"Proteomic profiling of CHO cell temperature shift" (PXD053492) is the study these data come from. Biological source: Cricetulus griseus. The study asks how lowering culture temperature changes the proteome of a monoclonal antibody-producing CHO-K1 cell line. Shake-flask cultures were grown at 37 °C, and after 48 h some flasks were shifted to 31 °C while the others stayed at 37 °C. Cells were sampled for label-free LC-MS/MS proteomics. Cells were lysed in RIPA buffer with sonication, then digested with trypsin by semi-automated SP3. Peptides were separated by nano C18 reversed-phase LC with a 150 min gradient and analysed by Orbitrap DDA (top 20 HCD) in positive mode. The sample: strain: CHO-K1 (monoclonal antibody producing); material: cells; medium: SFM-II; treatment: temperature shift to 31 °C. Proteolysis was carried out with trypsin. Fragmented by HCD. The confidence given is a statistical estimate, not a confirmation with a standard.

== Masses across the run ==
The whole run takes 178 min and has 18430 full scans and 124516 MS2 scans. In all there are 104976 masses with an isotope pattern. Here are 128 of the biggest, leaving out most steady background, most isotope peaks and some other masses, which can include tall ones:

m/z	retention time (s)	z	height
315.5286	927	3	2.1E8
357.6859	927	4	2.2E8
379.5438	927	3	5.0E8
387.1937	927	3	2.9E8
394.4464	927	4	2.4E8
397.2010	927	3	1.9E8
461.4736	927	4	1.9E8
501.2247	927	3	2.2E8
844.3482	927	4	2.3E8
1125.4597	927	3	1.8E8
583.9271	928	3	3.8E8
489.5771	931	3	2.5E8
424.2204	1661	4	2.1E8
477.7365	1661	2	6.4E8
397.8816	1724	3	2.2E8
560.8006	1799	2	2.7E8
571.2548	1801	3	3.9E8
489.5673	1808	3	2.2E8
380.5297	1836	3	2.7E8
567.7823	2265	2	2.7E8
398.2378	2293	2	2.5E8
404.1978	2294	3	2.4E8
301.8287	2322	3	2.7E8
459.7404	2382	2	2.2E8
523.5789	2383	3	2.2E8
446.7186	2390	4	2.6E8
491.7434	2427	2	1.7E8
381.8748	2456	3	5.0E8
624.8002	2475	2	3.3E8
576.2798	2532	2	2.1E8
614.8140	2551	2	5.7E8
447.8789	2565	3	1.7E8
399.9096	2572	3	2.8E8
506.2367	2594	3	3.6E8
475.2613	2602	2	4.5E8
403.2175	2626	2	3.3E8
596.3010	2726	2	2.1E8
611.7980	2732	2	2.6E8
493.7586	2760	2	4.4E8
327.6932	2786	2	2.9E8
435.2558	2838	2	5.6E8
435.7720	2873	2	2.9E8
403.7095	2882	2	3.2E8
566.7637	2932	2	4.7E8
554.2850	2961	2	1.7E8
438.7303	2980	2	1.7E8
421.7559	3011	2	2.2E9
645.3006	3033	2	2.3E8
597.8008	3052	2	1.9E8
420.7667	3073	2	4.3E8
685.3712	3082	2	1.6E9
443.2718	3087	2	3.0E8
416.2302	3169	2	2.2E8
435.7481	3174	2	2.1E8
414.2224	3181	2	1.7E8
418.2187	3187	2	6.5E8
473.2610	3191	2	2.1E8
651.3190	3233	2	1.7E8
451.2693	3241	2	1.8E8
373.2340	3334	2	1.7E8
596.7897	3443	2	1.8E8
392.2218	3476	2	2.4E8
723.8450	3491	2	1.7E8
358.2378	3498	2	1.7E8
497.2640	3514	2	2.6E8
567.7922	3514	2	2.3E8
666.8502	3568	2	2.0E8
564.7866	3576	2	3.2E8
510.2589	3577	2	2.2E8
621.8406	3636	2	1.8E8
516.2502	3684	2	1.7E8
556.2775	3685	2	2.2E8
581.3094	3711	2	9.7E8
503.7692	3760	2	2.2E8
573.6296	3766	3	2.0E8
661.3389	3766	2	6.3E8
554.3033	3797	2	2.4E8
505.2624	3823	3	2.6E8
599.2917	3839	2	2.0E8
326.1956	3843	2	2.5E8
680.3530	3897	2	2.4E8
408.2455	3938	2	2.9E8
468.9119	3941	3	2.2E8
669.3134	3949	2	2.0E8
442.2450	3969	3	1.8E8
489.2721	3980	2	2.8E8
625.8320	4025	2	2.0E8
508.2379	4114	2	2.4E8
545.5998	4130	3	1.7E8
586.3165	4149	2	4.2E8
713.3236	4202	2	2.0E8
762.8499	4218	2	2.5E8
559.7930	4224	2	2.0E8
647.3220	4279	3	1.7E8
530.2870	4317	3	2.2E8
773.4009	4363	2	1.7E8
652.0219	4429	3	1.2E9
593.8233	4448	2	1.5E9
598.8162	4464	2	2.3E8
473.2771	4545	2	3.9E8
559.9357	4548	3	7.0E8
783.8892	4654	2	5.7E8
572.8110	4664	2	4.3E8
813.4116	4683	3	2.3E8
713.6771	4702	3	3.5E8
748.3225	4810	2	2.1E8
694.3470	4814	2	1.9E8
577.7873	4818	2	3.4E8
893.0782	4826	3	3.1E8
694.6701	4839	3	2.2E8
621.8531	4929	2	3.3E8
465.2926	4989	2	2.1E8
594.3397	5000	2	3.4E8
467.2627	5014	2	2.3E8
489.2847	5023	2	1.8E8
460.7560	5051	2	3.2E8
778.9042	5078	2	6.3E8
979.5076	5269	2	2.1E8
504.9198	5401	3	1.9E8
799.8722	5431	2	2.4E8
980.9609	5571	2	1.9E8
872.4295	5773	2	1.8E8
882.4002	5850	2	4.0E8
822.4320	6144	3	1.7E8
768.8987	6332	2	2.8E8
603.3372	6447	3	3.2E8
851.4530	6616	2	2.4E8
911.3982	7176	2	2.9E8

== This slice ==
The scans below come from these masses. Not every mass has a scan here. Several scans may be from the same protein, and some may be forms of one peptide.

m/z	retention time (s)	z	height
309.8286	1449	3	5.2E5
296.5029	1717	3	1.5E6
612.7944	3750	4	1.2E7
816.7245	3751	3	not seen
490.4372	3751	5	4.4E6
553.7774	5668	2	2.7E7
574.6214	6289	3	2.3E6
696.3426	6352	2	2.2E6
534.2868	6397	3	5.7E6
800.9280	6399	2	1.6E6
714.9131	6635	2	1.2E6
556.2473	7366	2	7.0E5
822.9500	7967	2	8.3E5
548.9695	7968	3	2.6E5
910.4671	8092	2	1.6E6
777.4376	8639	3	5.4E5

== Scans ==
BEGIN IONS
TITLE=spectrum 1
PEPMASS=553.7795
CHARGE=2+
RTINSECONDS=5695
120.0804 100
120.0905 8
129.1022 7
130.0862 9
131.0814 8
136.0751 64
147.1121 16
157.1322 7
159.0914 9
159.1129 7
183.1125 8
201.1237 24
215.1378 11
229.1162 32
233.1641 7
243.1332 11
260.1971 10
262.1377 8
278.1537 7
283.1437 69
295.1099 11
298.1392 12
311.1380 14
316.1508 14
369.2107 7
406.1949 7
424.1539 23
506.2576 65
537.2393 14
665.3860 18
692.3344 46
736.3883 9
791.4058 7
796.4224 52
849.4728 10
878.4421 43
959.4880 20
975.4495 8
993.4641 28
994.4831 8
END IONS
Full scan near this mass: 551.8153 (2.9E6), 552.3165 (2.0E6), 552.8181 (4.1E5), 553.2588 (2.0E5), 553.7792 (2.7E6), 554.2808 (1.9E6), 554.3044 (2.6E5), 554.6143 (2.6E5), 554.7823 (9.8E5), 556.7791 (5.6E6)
Peptide candidates:
- IDSVWPFDK - almost certain
Fragment assignments:
| m/z | ion |
|---|---|
| 120.08 | Imm-F |
| 129.10 | y1-18 |
| 130.09 | y1-17 |
| 147.11 | y1 |
| 159.09 | Imm-W |
| 201.12 | a2 |
| 229.12 | b2 |
| 262.14 | y2 |
| 298.14 | b3-18 |
| 316.15 | b3 |
| 506.26 | y4 |
| 692.33 | y5 |
| 791.41 | y6 |
| 878.44 | y7 |
| 975.45 | y8-18 |
| 993.46 | y8 |

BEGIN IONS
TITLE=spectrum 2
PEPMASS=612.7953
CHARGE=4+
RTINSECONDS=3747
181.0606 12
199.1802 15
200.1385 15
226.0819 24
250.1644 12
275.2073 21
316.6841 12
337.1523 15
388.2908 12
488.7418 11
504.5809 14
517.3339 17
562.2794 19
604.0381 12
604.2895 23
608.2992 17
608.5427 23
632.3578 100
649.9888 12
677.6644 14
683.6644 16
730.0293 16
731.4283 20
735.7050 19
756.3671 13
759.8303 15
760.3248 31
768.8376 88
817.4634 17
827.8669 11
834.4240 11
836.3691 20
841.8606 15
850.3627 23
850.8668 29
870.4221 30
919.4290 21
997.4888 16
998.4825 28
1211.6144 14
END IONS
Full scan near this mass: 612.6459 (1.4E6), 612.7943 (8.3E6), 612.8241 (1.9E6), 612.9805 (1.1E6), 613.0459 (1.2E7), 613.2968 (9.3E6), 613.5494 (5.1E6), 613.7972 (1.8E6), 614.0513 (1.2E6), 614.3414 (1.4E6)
Peptide candidates:
- ENGVTHAIDYHTTDYVDEIKK - almost certain
Fragment assignments:
| m/z | ion |
|---|---|
| 226.08 | b2-18 |
| 250.16 | y4-18^2 |
| 275.21 | y2 |
| 316.68 | y5^2 |
| 388.29 | y3 |
| 504.58 | y12^3 |
| 517.33 | y4 |
| 604.29 | y15^3 |
| 608.30 | p-18^4 |
| 608.54 | p-17^4 |
| 632.36 | y5 |
| 649.99 | y16^3 |
| 683.66 | y17^3 |
| 731.43 | y6 |
| 735.71 | y19^3 |
| 756.37 | y12^2 |
| 768.84 | b14-18^2 |
| 850.36 | b15-18^2 |
| 850.87 | b15-17^2 |
| 870.42 | y14^2 |
| 919.43 | b9-18 |
| 1211.61 | y10 |

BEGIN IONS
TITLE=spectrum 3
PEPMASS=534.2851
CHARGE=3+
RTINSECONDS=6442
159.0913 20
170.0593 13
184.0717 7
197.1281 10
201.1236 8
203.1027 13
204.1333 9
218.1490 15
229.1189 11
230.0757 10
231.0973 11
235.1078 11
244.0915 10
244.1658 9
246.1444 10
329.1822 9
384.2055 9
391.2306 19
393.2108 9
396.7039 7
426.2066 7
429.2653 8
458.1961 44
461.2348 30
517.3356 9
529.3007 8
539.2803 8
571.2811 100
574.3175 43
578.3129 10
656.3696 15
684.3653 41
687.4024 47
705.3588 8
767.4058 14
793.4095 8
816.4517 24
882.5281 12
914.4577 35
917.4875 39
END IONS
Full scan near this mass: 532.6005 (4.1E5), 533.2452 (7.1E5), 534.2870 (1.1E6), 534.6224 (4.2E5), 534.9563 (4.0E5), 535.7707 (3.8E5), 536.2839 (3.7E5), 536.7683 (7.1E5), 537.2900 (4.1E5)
Peptide candidates:
- ARDDLITELLNEAK - almost certain
Fragment assignments:
| m/z | ion |
|---|---|
| 201.12 | y2-17 |
| 203.10 | internal TE-28 |
| 218.15 | y2 |
| 229.12 | internal DL |
| 231.10 | internal TE |
| 244.09 | internal NE |
| 329.18 | y3-18 |
| 384.21 | b7-18^2 |
| 393.21 | b7^2 |
| 458.20 | b4 |
| 461.23 | y4 |
| 571.28 | b5 |
| 574.32 | y5 |
| 656.37 | a6 |
| 684.37 | b6 |
| 687.40 | y6 |
| 767.41 | b7-18 |
| 816.45 | y7 |
| 914.46 | b8 |
| 917.49 | y8 |

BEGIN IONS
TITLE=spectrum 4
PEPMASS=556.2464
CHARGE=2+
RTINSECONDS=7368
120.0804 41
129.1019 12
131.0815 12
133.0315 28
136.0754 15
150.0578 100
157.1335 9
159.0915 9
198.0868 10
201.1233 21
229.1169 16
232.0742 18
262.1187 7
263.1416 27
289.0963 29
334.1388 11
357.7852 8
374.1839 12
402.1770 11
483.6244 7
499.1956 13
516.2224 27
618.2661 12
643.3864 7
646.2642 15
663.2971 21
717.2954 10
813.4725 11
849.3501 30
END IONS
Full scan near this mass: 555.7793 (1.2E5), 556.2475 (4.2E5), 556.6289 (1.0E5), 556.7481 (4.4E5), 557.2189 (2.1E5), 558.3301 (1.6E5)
Peptide candidates:
- AC[+57.0215]GLNFADLM - almost certain
Fragment assignments:
| m/z | ion |
|---|---|
| 120.08 | Imm-F |
| 150.06 | y1 |
| 201.12 | internal DL-28 |
| 229.12 | internal DL |
| 232.07 | b2 |
| 262.12 | internal NF |
| 263.14 | y2 |
| 289.10 | b3 |
| 334.14 | internal FAD |
| 374.18 | a4 |
| 402.18 | b4 |
| 499.20 | b5-17 |
| 516.22 | b5 |
| 646.26 | b6-17 |
| 663.30 | b6 |
| 717.30 | b7-17 |
| 849.35 | b8 |

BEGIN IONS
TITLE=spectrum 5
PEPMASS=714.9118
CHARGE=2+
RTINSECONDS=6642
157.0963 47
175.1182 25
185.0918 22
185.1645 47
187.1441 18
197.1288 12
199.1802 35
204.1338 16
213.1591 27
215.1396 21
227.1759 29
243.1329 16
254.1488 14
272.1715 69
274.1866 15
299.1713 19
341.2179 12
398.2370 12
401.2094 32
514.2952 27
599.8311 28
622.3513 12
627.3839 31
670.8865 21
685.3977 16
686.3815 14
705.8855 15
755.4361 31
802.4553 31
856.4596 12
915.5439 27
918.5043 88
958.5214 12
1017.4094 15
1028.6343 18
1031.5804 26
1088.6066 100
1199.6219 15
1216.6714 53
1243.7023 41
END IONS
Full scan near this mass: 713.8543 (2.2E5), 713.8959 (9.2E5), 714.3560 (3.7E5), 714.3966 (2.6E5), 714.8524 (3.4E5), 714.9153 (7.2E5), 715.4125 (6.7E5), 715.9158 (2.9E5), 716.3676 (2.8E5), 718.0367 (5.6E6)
Peptide candidates:
- VLQGLYQLLEPR - almost certain
Fragment assignments:
| m/z | ion |
|---|---|
| 175.12 | y1 |
| 185.16 | a2 |
| 199.18 | internal LL-28 |
| 213.16 | b2 |
| 215.14 | internal LE-28 |
| 227.18 | internal LL |
| 243.13 | internal LE |
| 272.17 | y2 |
| 299.17 | internal LQG |
| 341.22 | b3 |
| 398.24 | b4 |
| 401.21 | y3 |
| 514.30 | y4 |
| 599.83 | y10-18^2 |
| 627.38 | y5 |
| 755.44 | y6 |
| 802.46 | b7 |
| 915.54 | b8 |
| 918.50 | y7 |
| 1028.63 | b9 |
| 1031.58 | y8 |
| 1088.61 | y9 |
| 1199.62 | y10-17 |
| 1216.67 | y10 |

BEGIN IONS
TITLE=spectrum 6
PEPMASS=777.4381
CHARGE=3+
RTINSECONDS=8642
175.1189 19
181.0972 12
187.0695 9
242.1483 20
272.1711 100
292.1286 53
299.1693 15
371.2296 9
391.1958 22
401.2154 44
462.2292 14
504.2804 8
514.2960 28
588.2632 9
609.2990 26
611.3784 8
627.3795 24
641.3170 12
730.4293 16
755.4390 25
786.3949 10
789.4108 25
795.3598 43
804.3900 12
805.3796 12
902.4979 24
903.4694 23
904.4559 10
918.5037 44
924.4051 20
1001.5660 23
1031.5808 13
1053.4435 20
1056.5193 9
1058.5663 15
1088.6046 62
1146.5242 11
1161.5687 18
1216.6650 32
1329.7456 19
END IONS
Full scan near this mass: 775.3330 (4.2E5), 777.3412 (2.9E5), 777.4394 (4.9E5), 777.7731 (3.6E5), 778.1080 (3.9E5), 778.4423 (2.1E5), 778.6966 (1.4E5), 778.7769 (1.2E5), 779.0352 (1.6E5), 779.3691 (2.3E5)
Compared with scan 5, the neutral mass is about 901.48 Da heavier. Shared peaks include scan 5's y3, y4, y5, y6, y7, y8, y9 and y10.
Peptide candidates:
- YQVLLDGLVLQGLYQLLEPR - almost certain
Fragment assignments:
| m/z | ion |
|---|---|
| 175.12 | y1 |
| 242.15 | internal LQ |
| 272.17 | y2 |
| 292.13 | b2 |
| 299.17 | internal LQG |
| 391.20 | b3 |
| 401.22 | y3 |
| 504.28 | b4 |
| 514.30 | y4 |
| 627.38 | y5 |
| 755.44 | y6 |
| 789.41 | b7 |
| 902.50 | b8 |
| 918.50 | y7 |
| 1001.57 | b9 |
| 1031.58 | y8 |
| 1088.60 | y9 |
| 1216.67 | y10 |
| 1329.75 | y11 |
Likely also present: AFVHWYVGEGMEEGEFSEAR [z=3] - y4 462.23, y5 609.30, b5 641.32, y7 795.36, y8 924.41, y9 1053.44

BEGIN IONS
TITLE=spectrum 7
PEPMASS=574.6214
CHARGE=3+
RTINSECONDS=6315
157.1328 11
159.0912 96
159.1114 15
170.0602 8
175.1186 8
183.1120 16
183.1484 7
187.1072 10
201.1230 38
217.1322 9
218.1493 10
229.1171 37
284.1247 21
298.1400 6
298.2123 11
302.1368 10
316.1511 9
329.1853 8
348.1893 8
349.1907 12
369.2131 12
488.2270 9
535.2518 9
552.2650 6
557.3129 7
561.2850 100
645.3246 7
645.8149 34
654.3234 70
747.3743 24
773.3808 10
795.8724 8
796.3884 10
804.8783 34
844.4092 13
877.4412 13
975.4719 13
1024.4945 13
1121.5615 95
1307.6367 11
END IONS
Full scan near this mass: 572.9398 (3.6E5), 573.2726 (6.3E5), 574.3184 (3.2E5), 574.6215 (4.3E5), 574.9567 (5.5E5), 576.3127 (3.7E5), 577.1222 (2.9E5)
Compared with scan 1, this peptide measures about 615.30 Da heavier. The peaks in common include scan 1's b2 and b3. Moved by the same mass: scan 1's y2 to 877.44 (y8 here), y4 to 1121.56 (y10 here), y5 to 1307.64 (y11 here).
Peptide candidates:
- IDSVWPFDKVADAMK - almost certain
Fragment assignments:
| m/z | ion |
|---|---|
| 159.09 | Imm-W |
| 159.11 | internal SV-28 |
| 187.11 | internal SV |
| 201.12 | a2 |
| 229.12 | b2 |
| 298.14 | b3-18 |
| 316.15 | b3 |
| 349.19 | y3 |
| 535.25 | y5 |
| 561.29 | y10^2 |
| 645.32 | y11-18^2 |
| 645.81 | y11-17^2 |
| 654.32 | y11^2 |
| 747.37 | y13^2 |
| 877.44 | y8 |
| 1121.56 | y10 |
| 1307.64 | y11 |

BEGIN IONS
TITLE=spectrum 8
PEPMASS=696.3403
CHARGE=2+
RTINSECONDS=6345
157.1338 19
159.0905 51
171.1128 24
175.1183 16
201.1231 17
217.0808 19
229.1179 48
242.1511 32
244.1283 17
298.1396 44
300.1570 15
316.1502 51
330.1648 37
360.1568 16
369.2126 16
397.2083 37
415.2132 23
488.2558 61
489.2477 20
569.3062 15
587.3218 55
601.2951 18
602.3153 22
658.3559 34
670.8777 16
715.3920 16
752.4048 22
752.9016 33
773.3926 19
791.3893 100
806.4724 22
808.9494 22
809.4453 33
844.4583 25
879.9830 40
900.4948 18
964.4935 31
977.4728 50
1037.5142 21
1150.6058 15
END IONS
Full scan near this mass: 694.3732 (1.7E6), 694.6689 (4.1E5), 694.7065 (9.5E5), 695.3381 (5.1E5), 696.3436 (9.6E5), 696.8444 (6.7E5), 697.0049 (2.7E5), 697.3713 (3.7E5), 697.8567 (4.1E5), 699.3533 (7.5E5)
Against scan 1, the neutral mass is about 285.12 Da heavier. Recurring here: that scan's b2 and b3. Shifted by that mass: scan 1's y4 to 791.39 (y7 here), y5 to 977.47 (y8 here).
Peptide candidates:
- IDSVWPFDKVAD - more likely than not
Fragment assignments:
| m/z | ion |
|---|---|
| 159.09 | Imm-W |
| 171.11 | internal VA |
| 201.12 | a2 |
| 229.12 | b2 |
| 244.13 | internal DK |
| 298.14 | b3-18 |
| 316.15 | b3 |
| 360.16 | internal PFD |
| 397.21 | b4-18 |
| 415.21 | b4 |
| 489.25 | y8^2 |
| 587.32 | internal PFDKV |
| 601.30 | b5 |
| 658.36 | internal PFDKVA |
| 773.39 | y7-18 |
| 791.39 | y7 |
| 977.47 | y8 |

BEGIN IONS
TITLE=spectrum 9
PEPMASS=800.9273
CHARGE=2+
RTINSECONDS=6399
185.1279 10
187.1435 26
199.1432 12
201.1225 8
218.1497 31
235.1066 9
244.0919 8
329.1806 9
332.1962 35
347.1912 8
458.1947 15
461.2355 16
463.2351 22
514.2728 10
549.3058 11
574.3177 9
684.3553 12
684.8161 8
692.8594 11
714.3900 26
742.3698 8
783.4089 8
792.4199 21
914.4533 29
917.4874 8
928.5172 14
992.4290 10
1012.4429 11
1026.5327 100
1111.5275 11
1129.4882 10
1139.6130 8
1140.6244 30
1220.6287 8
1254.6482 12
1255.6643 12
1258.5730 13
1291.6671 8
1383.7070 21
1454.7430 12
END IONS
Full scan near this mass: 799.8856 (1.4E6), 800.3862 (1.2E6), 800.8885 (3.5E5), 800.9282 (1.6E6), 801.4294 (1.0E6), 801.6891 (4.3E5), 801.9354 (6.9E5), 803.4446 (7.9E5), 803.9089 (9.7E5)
The same neutral mass as scan 3, at another charge. Shared peaks include that scan's b4, b6, b8, y2, y4, y5 and y8.
Peptide candidates:
- ARDDLITELLNEAK - almost certain
Fragment assignments:
| m/z | ion |
|---|---|
| 201.12 | y2-17 |
| 218.15 | y2 |
| 329.18 | y3-18 |
| 347.19 | y3 |
| 458.19 | b4 |
| 461.24 | y4 |
| 514.27 | b9^2 |
| 574.32 | y5 |
| 684.36 | b6 |
| 792.42 | p-17^2 |
| 914.45 | b8 |
| 917.49 | y8 |
| 1140.62 | b10 |
| 1254.65 | b11 |
| 1383.71 | b12 |
| 1454.74 | b13 |

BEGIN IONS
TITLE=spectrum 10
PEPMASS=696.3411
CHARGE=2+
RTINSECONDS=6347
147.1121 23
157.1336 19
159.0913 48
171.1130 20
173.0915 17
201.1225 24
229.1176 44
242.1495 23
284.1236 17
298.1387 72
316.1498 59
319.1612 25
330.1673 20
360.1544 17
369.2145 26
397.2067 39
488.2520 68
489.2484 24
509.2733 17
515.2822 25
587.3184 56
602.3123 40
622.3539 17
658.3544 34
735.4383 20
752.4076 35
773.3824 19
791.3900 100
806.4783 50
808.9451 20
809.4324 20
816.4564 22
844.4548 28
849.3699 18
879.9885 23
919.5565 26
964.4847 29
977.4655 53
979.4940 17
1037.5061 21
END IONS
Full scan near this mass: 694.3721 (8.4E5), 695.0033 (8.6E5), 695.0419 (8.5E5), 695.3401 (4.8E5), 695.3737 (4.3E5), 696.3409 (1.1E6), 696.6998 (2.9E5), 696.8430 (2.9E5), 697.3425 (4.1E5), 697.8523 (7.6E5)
Against scan 1, this peptide measures about 285.12 Da heavier. Recurring here: that scan's b2 and b3. Shifted by that mass: that scan's y4 to 791.39 (y7 here), y5 to 977.47 (y8 here).
Peptide candidates:
- IDSVWPFDKVAD - highly likely
Fragment assignments:
| m/z | ion |
|---|---|
| 159.09 | Imm-W |
| 201.12 | a2 |
| 229.12 | b2 |
| 298.14 | b3-18 |
| 316.15 | b3 |
| 360.15 | internal PFD |
| 397.21 | b4-18 |
| 488.25 | internal PFDK |
| 587.32 | internal PFDKV |
| 658.35 | internal PFDKVA |
| 773.38 | y7-18 |
| 791.39 | y7 |
| 977.47 | y8 |

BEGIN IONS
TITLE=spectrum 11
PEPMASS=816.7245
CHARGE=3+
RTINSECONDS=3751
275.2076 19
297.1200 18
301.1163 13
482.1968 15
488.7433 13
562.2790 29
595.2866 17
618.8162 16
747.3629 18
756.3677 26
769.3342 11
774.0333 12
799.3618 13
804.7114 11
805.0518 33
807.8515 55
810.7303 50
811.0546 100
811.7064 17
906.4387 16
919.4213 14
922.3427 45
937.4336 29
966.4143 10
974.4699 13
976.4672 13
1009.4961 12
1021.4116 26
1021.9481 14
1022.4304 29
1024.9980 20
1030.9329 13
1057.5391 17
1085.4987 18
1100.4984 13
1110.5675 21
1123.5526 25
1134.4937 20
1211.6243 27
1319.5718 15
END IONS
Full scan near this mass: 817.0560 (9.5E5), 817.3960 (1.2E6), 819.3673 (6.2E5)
The same neutral mass as scan 2, at another charge and at about the same time. The peaks in common include that scan's y2, y10 and y12^2.
Peptide candidates:
- ENGVTHAIDYHTTDYVDEIKK - almost certain
Fragment assignments:
| m/z | ion |
|---|---|
| 275.21 | y2 |
| 301.12 | b3 |
| 747.36 | y12-18^2 |
| 756.37 | y12^2 |
| 769.33 | b14-17^2 |
| 810.73 | p-18^3 |
| 811.05 | p-17^3 |
| 919.42 | b9-18 |
| 937.43 | b9 |
| 966.41 | b17^2 |
| 974.47 | y16^2 |
| 1021.95 | b18-18^2 |
| 1022.43 | b18-17^2 |
| 1025.00 | y17^2 |
| 1030.93 | b18^2 |
| 1100.50 | b10 |
| 1110.57 | y9 |
| 1211.62 | y10 |

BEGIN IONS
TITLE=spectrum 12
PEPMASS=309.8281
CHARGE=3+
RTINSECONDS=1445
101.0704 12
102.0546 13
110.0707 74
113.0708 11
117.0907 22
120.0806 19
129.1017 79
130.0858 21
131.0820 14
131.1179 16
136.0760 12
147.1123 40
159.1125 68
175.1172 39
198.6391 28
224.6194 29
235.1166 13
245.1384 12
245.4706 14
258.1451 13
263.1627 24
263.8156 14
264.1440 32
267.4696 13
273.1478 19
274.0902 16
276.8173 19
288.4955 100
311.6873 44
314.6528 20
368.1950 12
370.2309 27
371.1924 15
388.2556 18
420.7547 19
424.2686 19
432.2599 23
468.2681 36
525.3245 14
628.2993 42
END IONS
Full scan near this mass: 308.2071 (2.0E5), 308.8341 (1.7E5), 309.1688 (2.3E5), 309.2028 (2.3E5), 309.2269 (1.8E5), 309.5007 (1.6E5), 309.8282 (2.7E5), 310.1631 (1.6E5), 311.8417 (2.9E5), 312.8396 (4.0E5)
Peptide candidates:
- M[+15.9949]GTPHLQK - almost certain
Fragment assignments:
| m/z | ion |
|---|---|
| 101.07 | Imm-Q |
| 110.07 | Imm-H |
| 129.10 | y1-18 |
| 130.09 | y1-17 |
| 147.11 | y1 |
| 258.15 | y2-17 |
| 263.16 | y4^2 |
| 288.50 | p-64^3 |
| 311.69 | y5^2 |
| 388.26 | y3 |
| 525.32 | y4 |

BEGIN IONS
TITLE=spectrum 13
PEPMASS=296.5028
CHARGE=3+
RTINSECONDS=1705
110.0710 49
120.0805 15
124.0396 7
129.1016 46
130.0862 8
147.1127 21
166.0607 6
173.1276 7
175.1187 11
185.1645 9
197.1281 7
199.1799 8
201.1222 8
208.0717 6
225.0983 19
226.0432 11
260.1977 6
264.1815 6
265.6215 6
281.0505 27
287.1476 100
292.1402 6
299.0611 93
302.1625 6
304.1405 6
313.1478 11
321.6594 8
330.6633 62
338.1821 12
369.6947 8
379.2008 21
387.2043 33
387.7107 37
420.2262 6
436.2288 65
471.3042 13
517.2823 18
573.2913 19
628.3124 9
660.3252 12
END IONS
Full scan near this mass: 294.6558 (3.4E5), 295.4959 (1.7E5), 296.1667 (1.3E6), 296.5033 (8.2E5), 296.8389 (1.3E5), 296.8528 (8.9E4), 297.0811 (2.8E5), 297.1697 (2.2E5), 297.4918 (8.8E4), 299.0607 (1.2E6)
Peptide candidates:
- LKEPC[+57.0215]LK - highly likely
Fragment assignments:
| m/z | ion |
|---|---|
| 129.10 | y1-18 |
| 130.09 | y1-17 |
| 147.11 | y1 |
| 260.20 | y2 |
| 379.20 | y6-17^2 |
| 387.71 | y6^2 |
| 420.23 | y3 |
| 517.28 | y4 |
| 628.31 | b5 |

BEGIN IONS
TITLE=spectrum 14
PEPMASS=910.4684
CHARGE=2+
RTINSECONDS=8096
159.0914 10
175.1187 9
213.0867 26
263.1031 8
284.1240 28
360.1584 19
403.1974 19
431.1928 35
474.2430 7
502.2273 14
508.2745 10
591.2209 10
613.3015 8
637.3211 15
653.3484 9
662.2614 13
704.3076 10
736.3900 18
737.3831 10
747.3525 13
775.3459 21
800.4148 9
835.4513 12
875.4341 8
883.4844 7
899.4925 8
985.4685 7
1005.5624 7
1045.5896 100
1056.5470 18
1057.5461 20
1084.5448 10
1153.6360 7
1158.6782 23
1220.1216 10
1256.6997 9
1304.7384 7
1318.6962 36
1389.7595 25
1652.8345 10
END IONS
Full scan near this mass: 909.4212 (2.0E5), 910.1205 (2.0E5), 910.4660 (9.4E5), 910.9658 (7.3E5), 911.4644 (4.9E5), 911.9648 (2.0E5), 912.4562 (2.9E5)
Peptide candidates:
- APDFAC[+57.0215]LPLVVEDFVK - almost certain
Fragment assignments:
| m/z | ion |
|---|---|
| 213.09 | internal PD |
| 263.10 | internal DF |
| 284.12 | b3 |
| 360.16 | internal PDF |
| 403.20 | a4 |
| 431.19 | b4 |
| 502.23 | b5 |
| 508.27 | y4 |
| 591.22 | internal PDFAC[+57.0215] |
| 637.32 | y5 |
| 653.35 | internal PLVVED |
| 662.26 | b6 |
| 704.31 | internal PDFAC[+57.0215]L |
| 736.39 | y6 |
| 747.35 | a7 |
| 775.35 | b7 |
| 835.45 | y7 |
| 985.47 | b9 |
| 1045.59 | y9 |
| 1056.55 | a10 |
| 1057.55 | a10+i |
| 1084.54 | b10 |
| 1158.68 | y10 |
| 1318.70 | y11 |
| 1389.76 | y12 |

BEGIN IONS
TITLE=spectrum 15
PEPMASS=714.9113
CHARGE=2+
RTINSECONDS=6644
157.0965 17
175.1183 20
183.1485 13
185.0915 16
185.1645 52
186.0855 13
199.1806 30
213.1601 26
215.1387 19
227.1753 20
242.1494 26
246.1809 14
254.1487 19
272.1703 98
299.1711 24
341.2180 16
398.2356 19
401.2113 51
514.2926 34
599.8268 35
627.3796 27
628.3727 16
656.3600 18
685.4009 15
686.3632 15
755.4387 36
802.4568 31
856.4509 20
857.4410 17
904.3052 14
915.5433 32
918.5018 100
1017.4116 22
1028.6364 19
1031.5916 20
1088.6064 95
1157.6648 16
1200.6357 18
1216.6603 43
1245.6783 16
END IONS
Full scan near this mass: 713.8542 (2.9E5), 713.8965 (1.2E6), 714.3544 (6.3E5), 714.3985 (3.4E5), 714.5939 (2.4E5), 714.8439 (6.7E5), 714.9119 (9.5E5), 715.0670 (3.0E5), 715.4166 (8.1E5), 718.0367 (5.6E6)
The same precursor as scan 5 and at about the same time. Shared peaks include scan 5's y3, y4, y5, y6, y7, y8, y9 and y10.
Peptide candidates:
- VLQGLYQLLEPR - almost certain
Fragment assignments:
| m/z | ion |
|---|---|
| 175.12 | y1 |
| 185.16 | a2 |
| 186.09 | internal QG |
| 199.18 | internal LL-28 |
| 213.16 | b2 |
| 227.18 | internal LL |
| 242.15 | internal LQ |
| 272.17 | y2 |
| 299.17 | internal LQG |
| 341.22 | b3 |
| 398.24 | b4 |
| 401.21 | y3 |
| 514.29 | y4 |
| 599.83 | y10-18^2 |
| 627.38 | y5 |
| 755.44 | y6 |
| 802.46 | b7 |
| 915.54 | b8 |
| 918.50 | y7 |
| 1031.59 | y8 |
| 1088.61 | y9 |
| 1157.66 | b10 |
| 1216.66 | y10 |

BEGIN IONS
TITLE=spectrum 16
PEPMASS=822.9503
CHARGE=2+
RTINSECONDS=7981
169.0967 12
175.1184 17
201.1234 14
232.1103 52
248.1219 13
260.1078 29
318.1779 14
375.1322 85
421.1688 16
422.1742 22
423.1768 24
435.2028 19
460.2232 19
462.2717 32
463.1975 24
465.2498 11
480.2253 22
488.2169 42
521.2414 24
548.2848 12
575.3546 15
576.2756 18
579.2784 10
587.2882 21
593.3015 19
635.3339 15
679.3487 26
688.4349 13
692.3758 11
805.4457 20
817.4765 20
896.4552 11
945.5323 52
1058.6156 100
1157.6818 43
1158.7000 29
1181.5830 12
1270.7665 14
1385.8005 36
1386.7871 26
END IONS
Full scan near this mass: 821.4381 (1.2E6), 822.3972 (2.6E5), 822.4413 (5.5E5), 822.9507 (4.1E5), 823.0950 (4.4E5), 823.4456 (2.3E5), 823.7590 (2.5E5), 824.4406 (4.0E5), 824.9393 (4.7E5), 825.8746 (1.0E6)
Peptide candidates:
- C[+57.0215]VDLVIQELISTVR - almost certain
Fragment assignments:
| m/z | ion |
|---|---|
| 175.12 | y1 |
| 201.12 | internal IS |
| 232.11 | a2 |
| 260.11 | b2 |
| 375.13 | b3 |
| 460.22 | a4 |
| 462.27 | y4 |
| 488.22 | b4 |
| 575.35 | y5 |
| 587.29 | b5 |
| 688.43 | y6 |
| 817.48 | y7 |
| 945.53 | y8 |
| 1058.62 | y9 |
| 1157.68 | y10 |
| 1270.77 | y11 |
| 1385.80 | y12 |

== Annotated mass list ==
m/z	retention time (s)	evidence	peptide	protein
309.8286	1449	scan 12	M[+15.9949]GTPHLQK	Dnm2
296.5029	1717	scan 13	LKEPC[+57.0215]LK	Dnm2
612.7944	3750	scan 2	ENGVTHAIDYHTTDYVDEIKK	Synaptic vesicle membrane protein VAT-1 homolog (A0A8C2LCW7)
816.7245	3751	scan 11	ENGVTHAIDYHTTDYVDEIKK	Synaptic vesicle membrane protein VAT-1 homolog (A0A8C2LCW7)
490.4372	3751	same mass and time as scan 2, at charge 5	ENGVTHAIDYHTTDYVDEIKK	Synaptic vesicle membrane protein VAT-1 homolog (A0A8C2LCW7)
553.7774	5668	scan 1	IDSVWPFDK	Synaptic vesicle membrane protein VAT-1 homolog (A0A8C2LCW7)
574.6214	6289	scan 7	IDSVWPFDKVADAMK	Synaptic vesicle membrane protein VAT-1 homolog (A0A8C2LCW7)
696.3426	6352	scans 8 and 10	IDSVWPFDKVAD	Synaptic vesicle membrane protein VAT-1 homolog (A0A8C2LCW7)
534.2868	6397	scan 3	ARDDLITELLNEAK	Atp6v1e1
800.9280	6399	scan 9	ARDDLITELLNEAK	Atp6v1e1
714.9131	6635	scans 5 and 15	VLQGLYQLLEPR	Atp6v1e1
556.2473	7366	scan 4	AC[+57.0215]GLNFADLM	Synaptic vesicle membrane protein VAT-1 homolog (A0A8C2LCW7)
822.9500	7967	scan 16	C[+57.0215]VDLVIQELISTVR	Dnm2
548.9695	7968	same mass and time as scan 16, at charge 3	C[+57.0215]VDLVIQELISTVR	Dnm2
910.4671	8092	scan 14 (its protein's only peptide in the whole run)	APDFAC[+57.0215]LPLVVEDFVK	Deformed epidermal autoregulatory factor 1 homolog (G3I3G3) (rests on one peptide)
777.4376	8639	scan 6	YQVLLDGLVLQGLYQLLEPR	Atp6v1e1

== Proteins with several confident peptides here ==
- Scans 1, 2, 4, 7, 10 and 11: 5 peptides of Synaptic vesicle membrane protein VAT-1 homolog (A0A8C2LCW7). These scans cover residues 98-107, 244-264 and 371-385 of its 406 residues. Scan 8 may belong here too.
- Scans 3, 5, 6, 9 and 15: 3 peptides of ATPase, H+ transporting, lysosomal V1 subunit E1 (Atp6v1e1, A0A8C2MES9). These scans cover residues 86-99 and 112-131 of its 226 residues.
- Scans 12, 13 and 16: 3 peptides of Dynamin-2 (Dnm2, A0A8C2M8V3). These scans cover residues 272-279 and 420-440 of its 870 residues.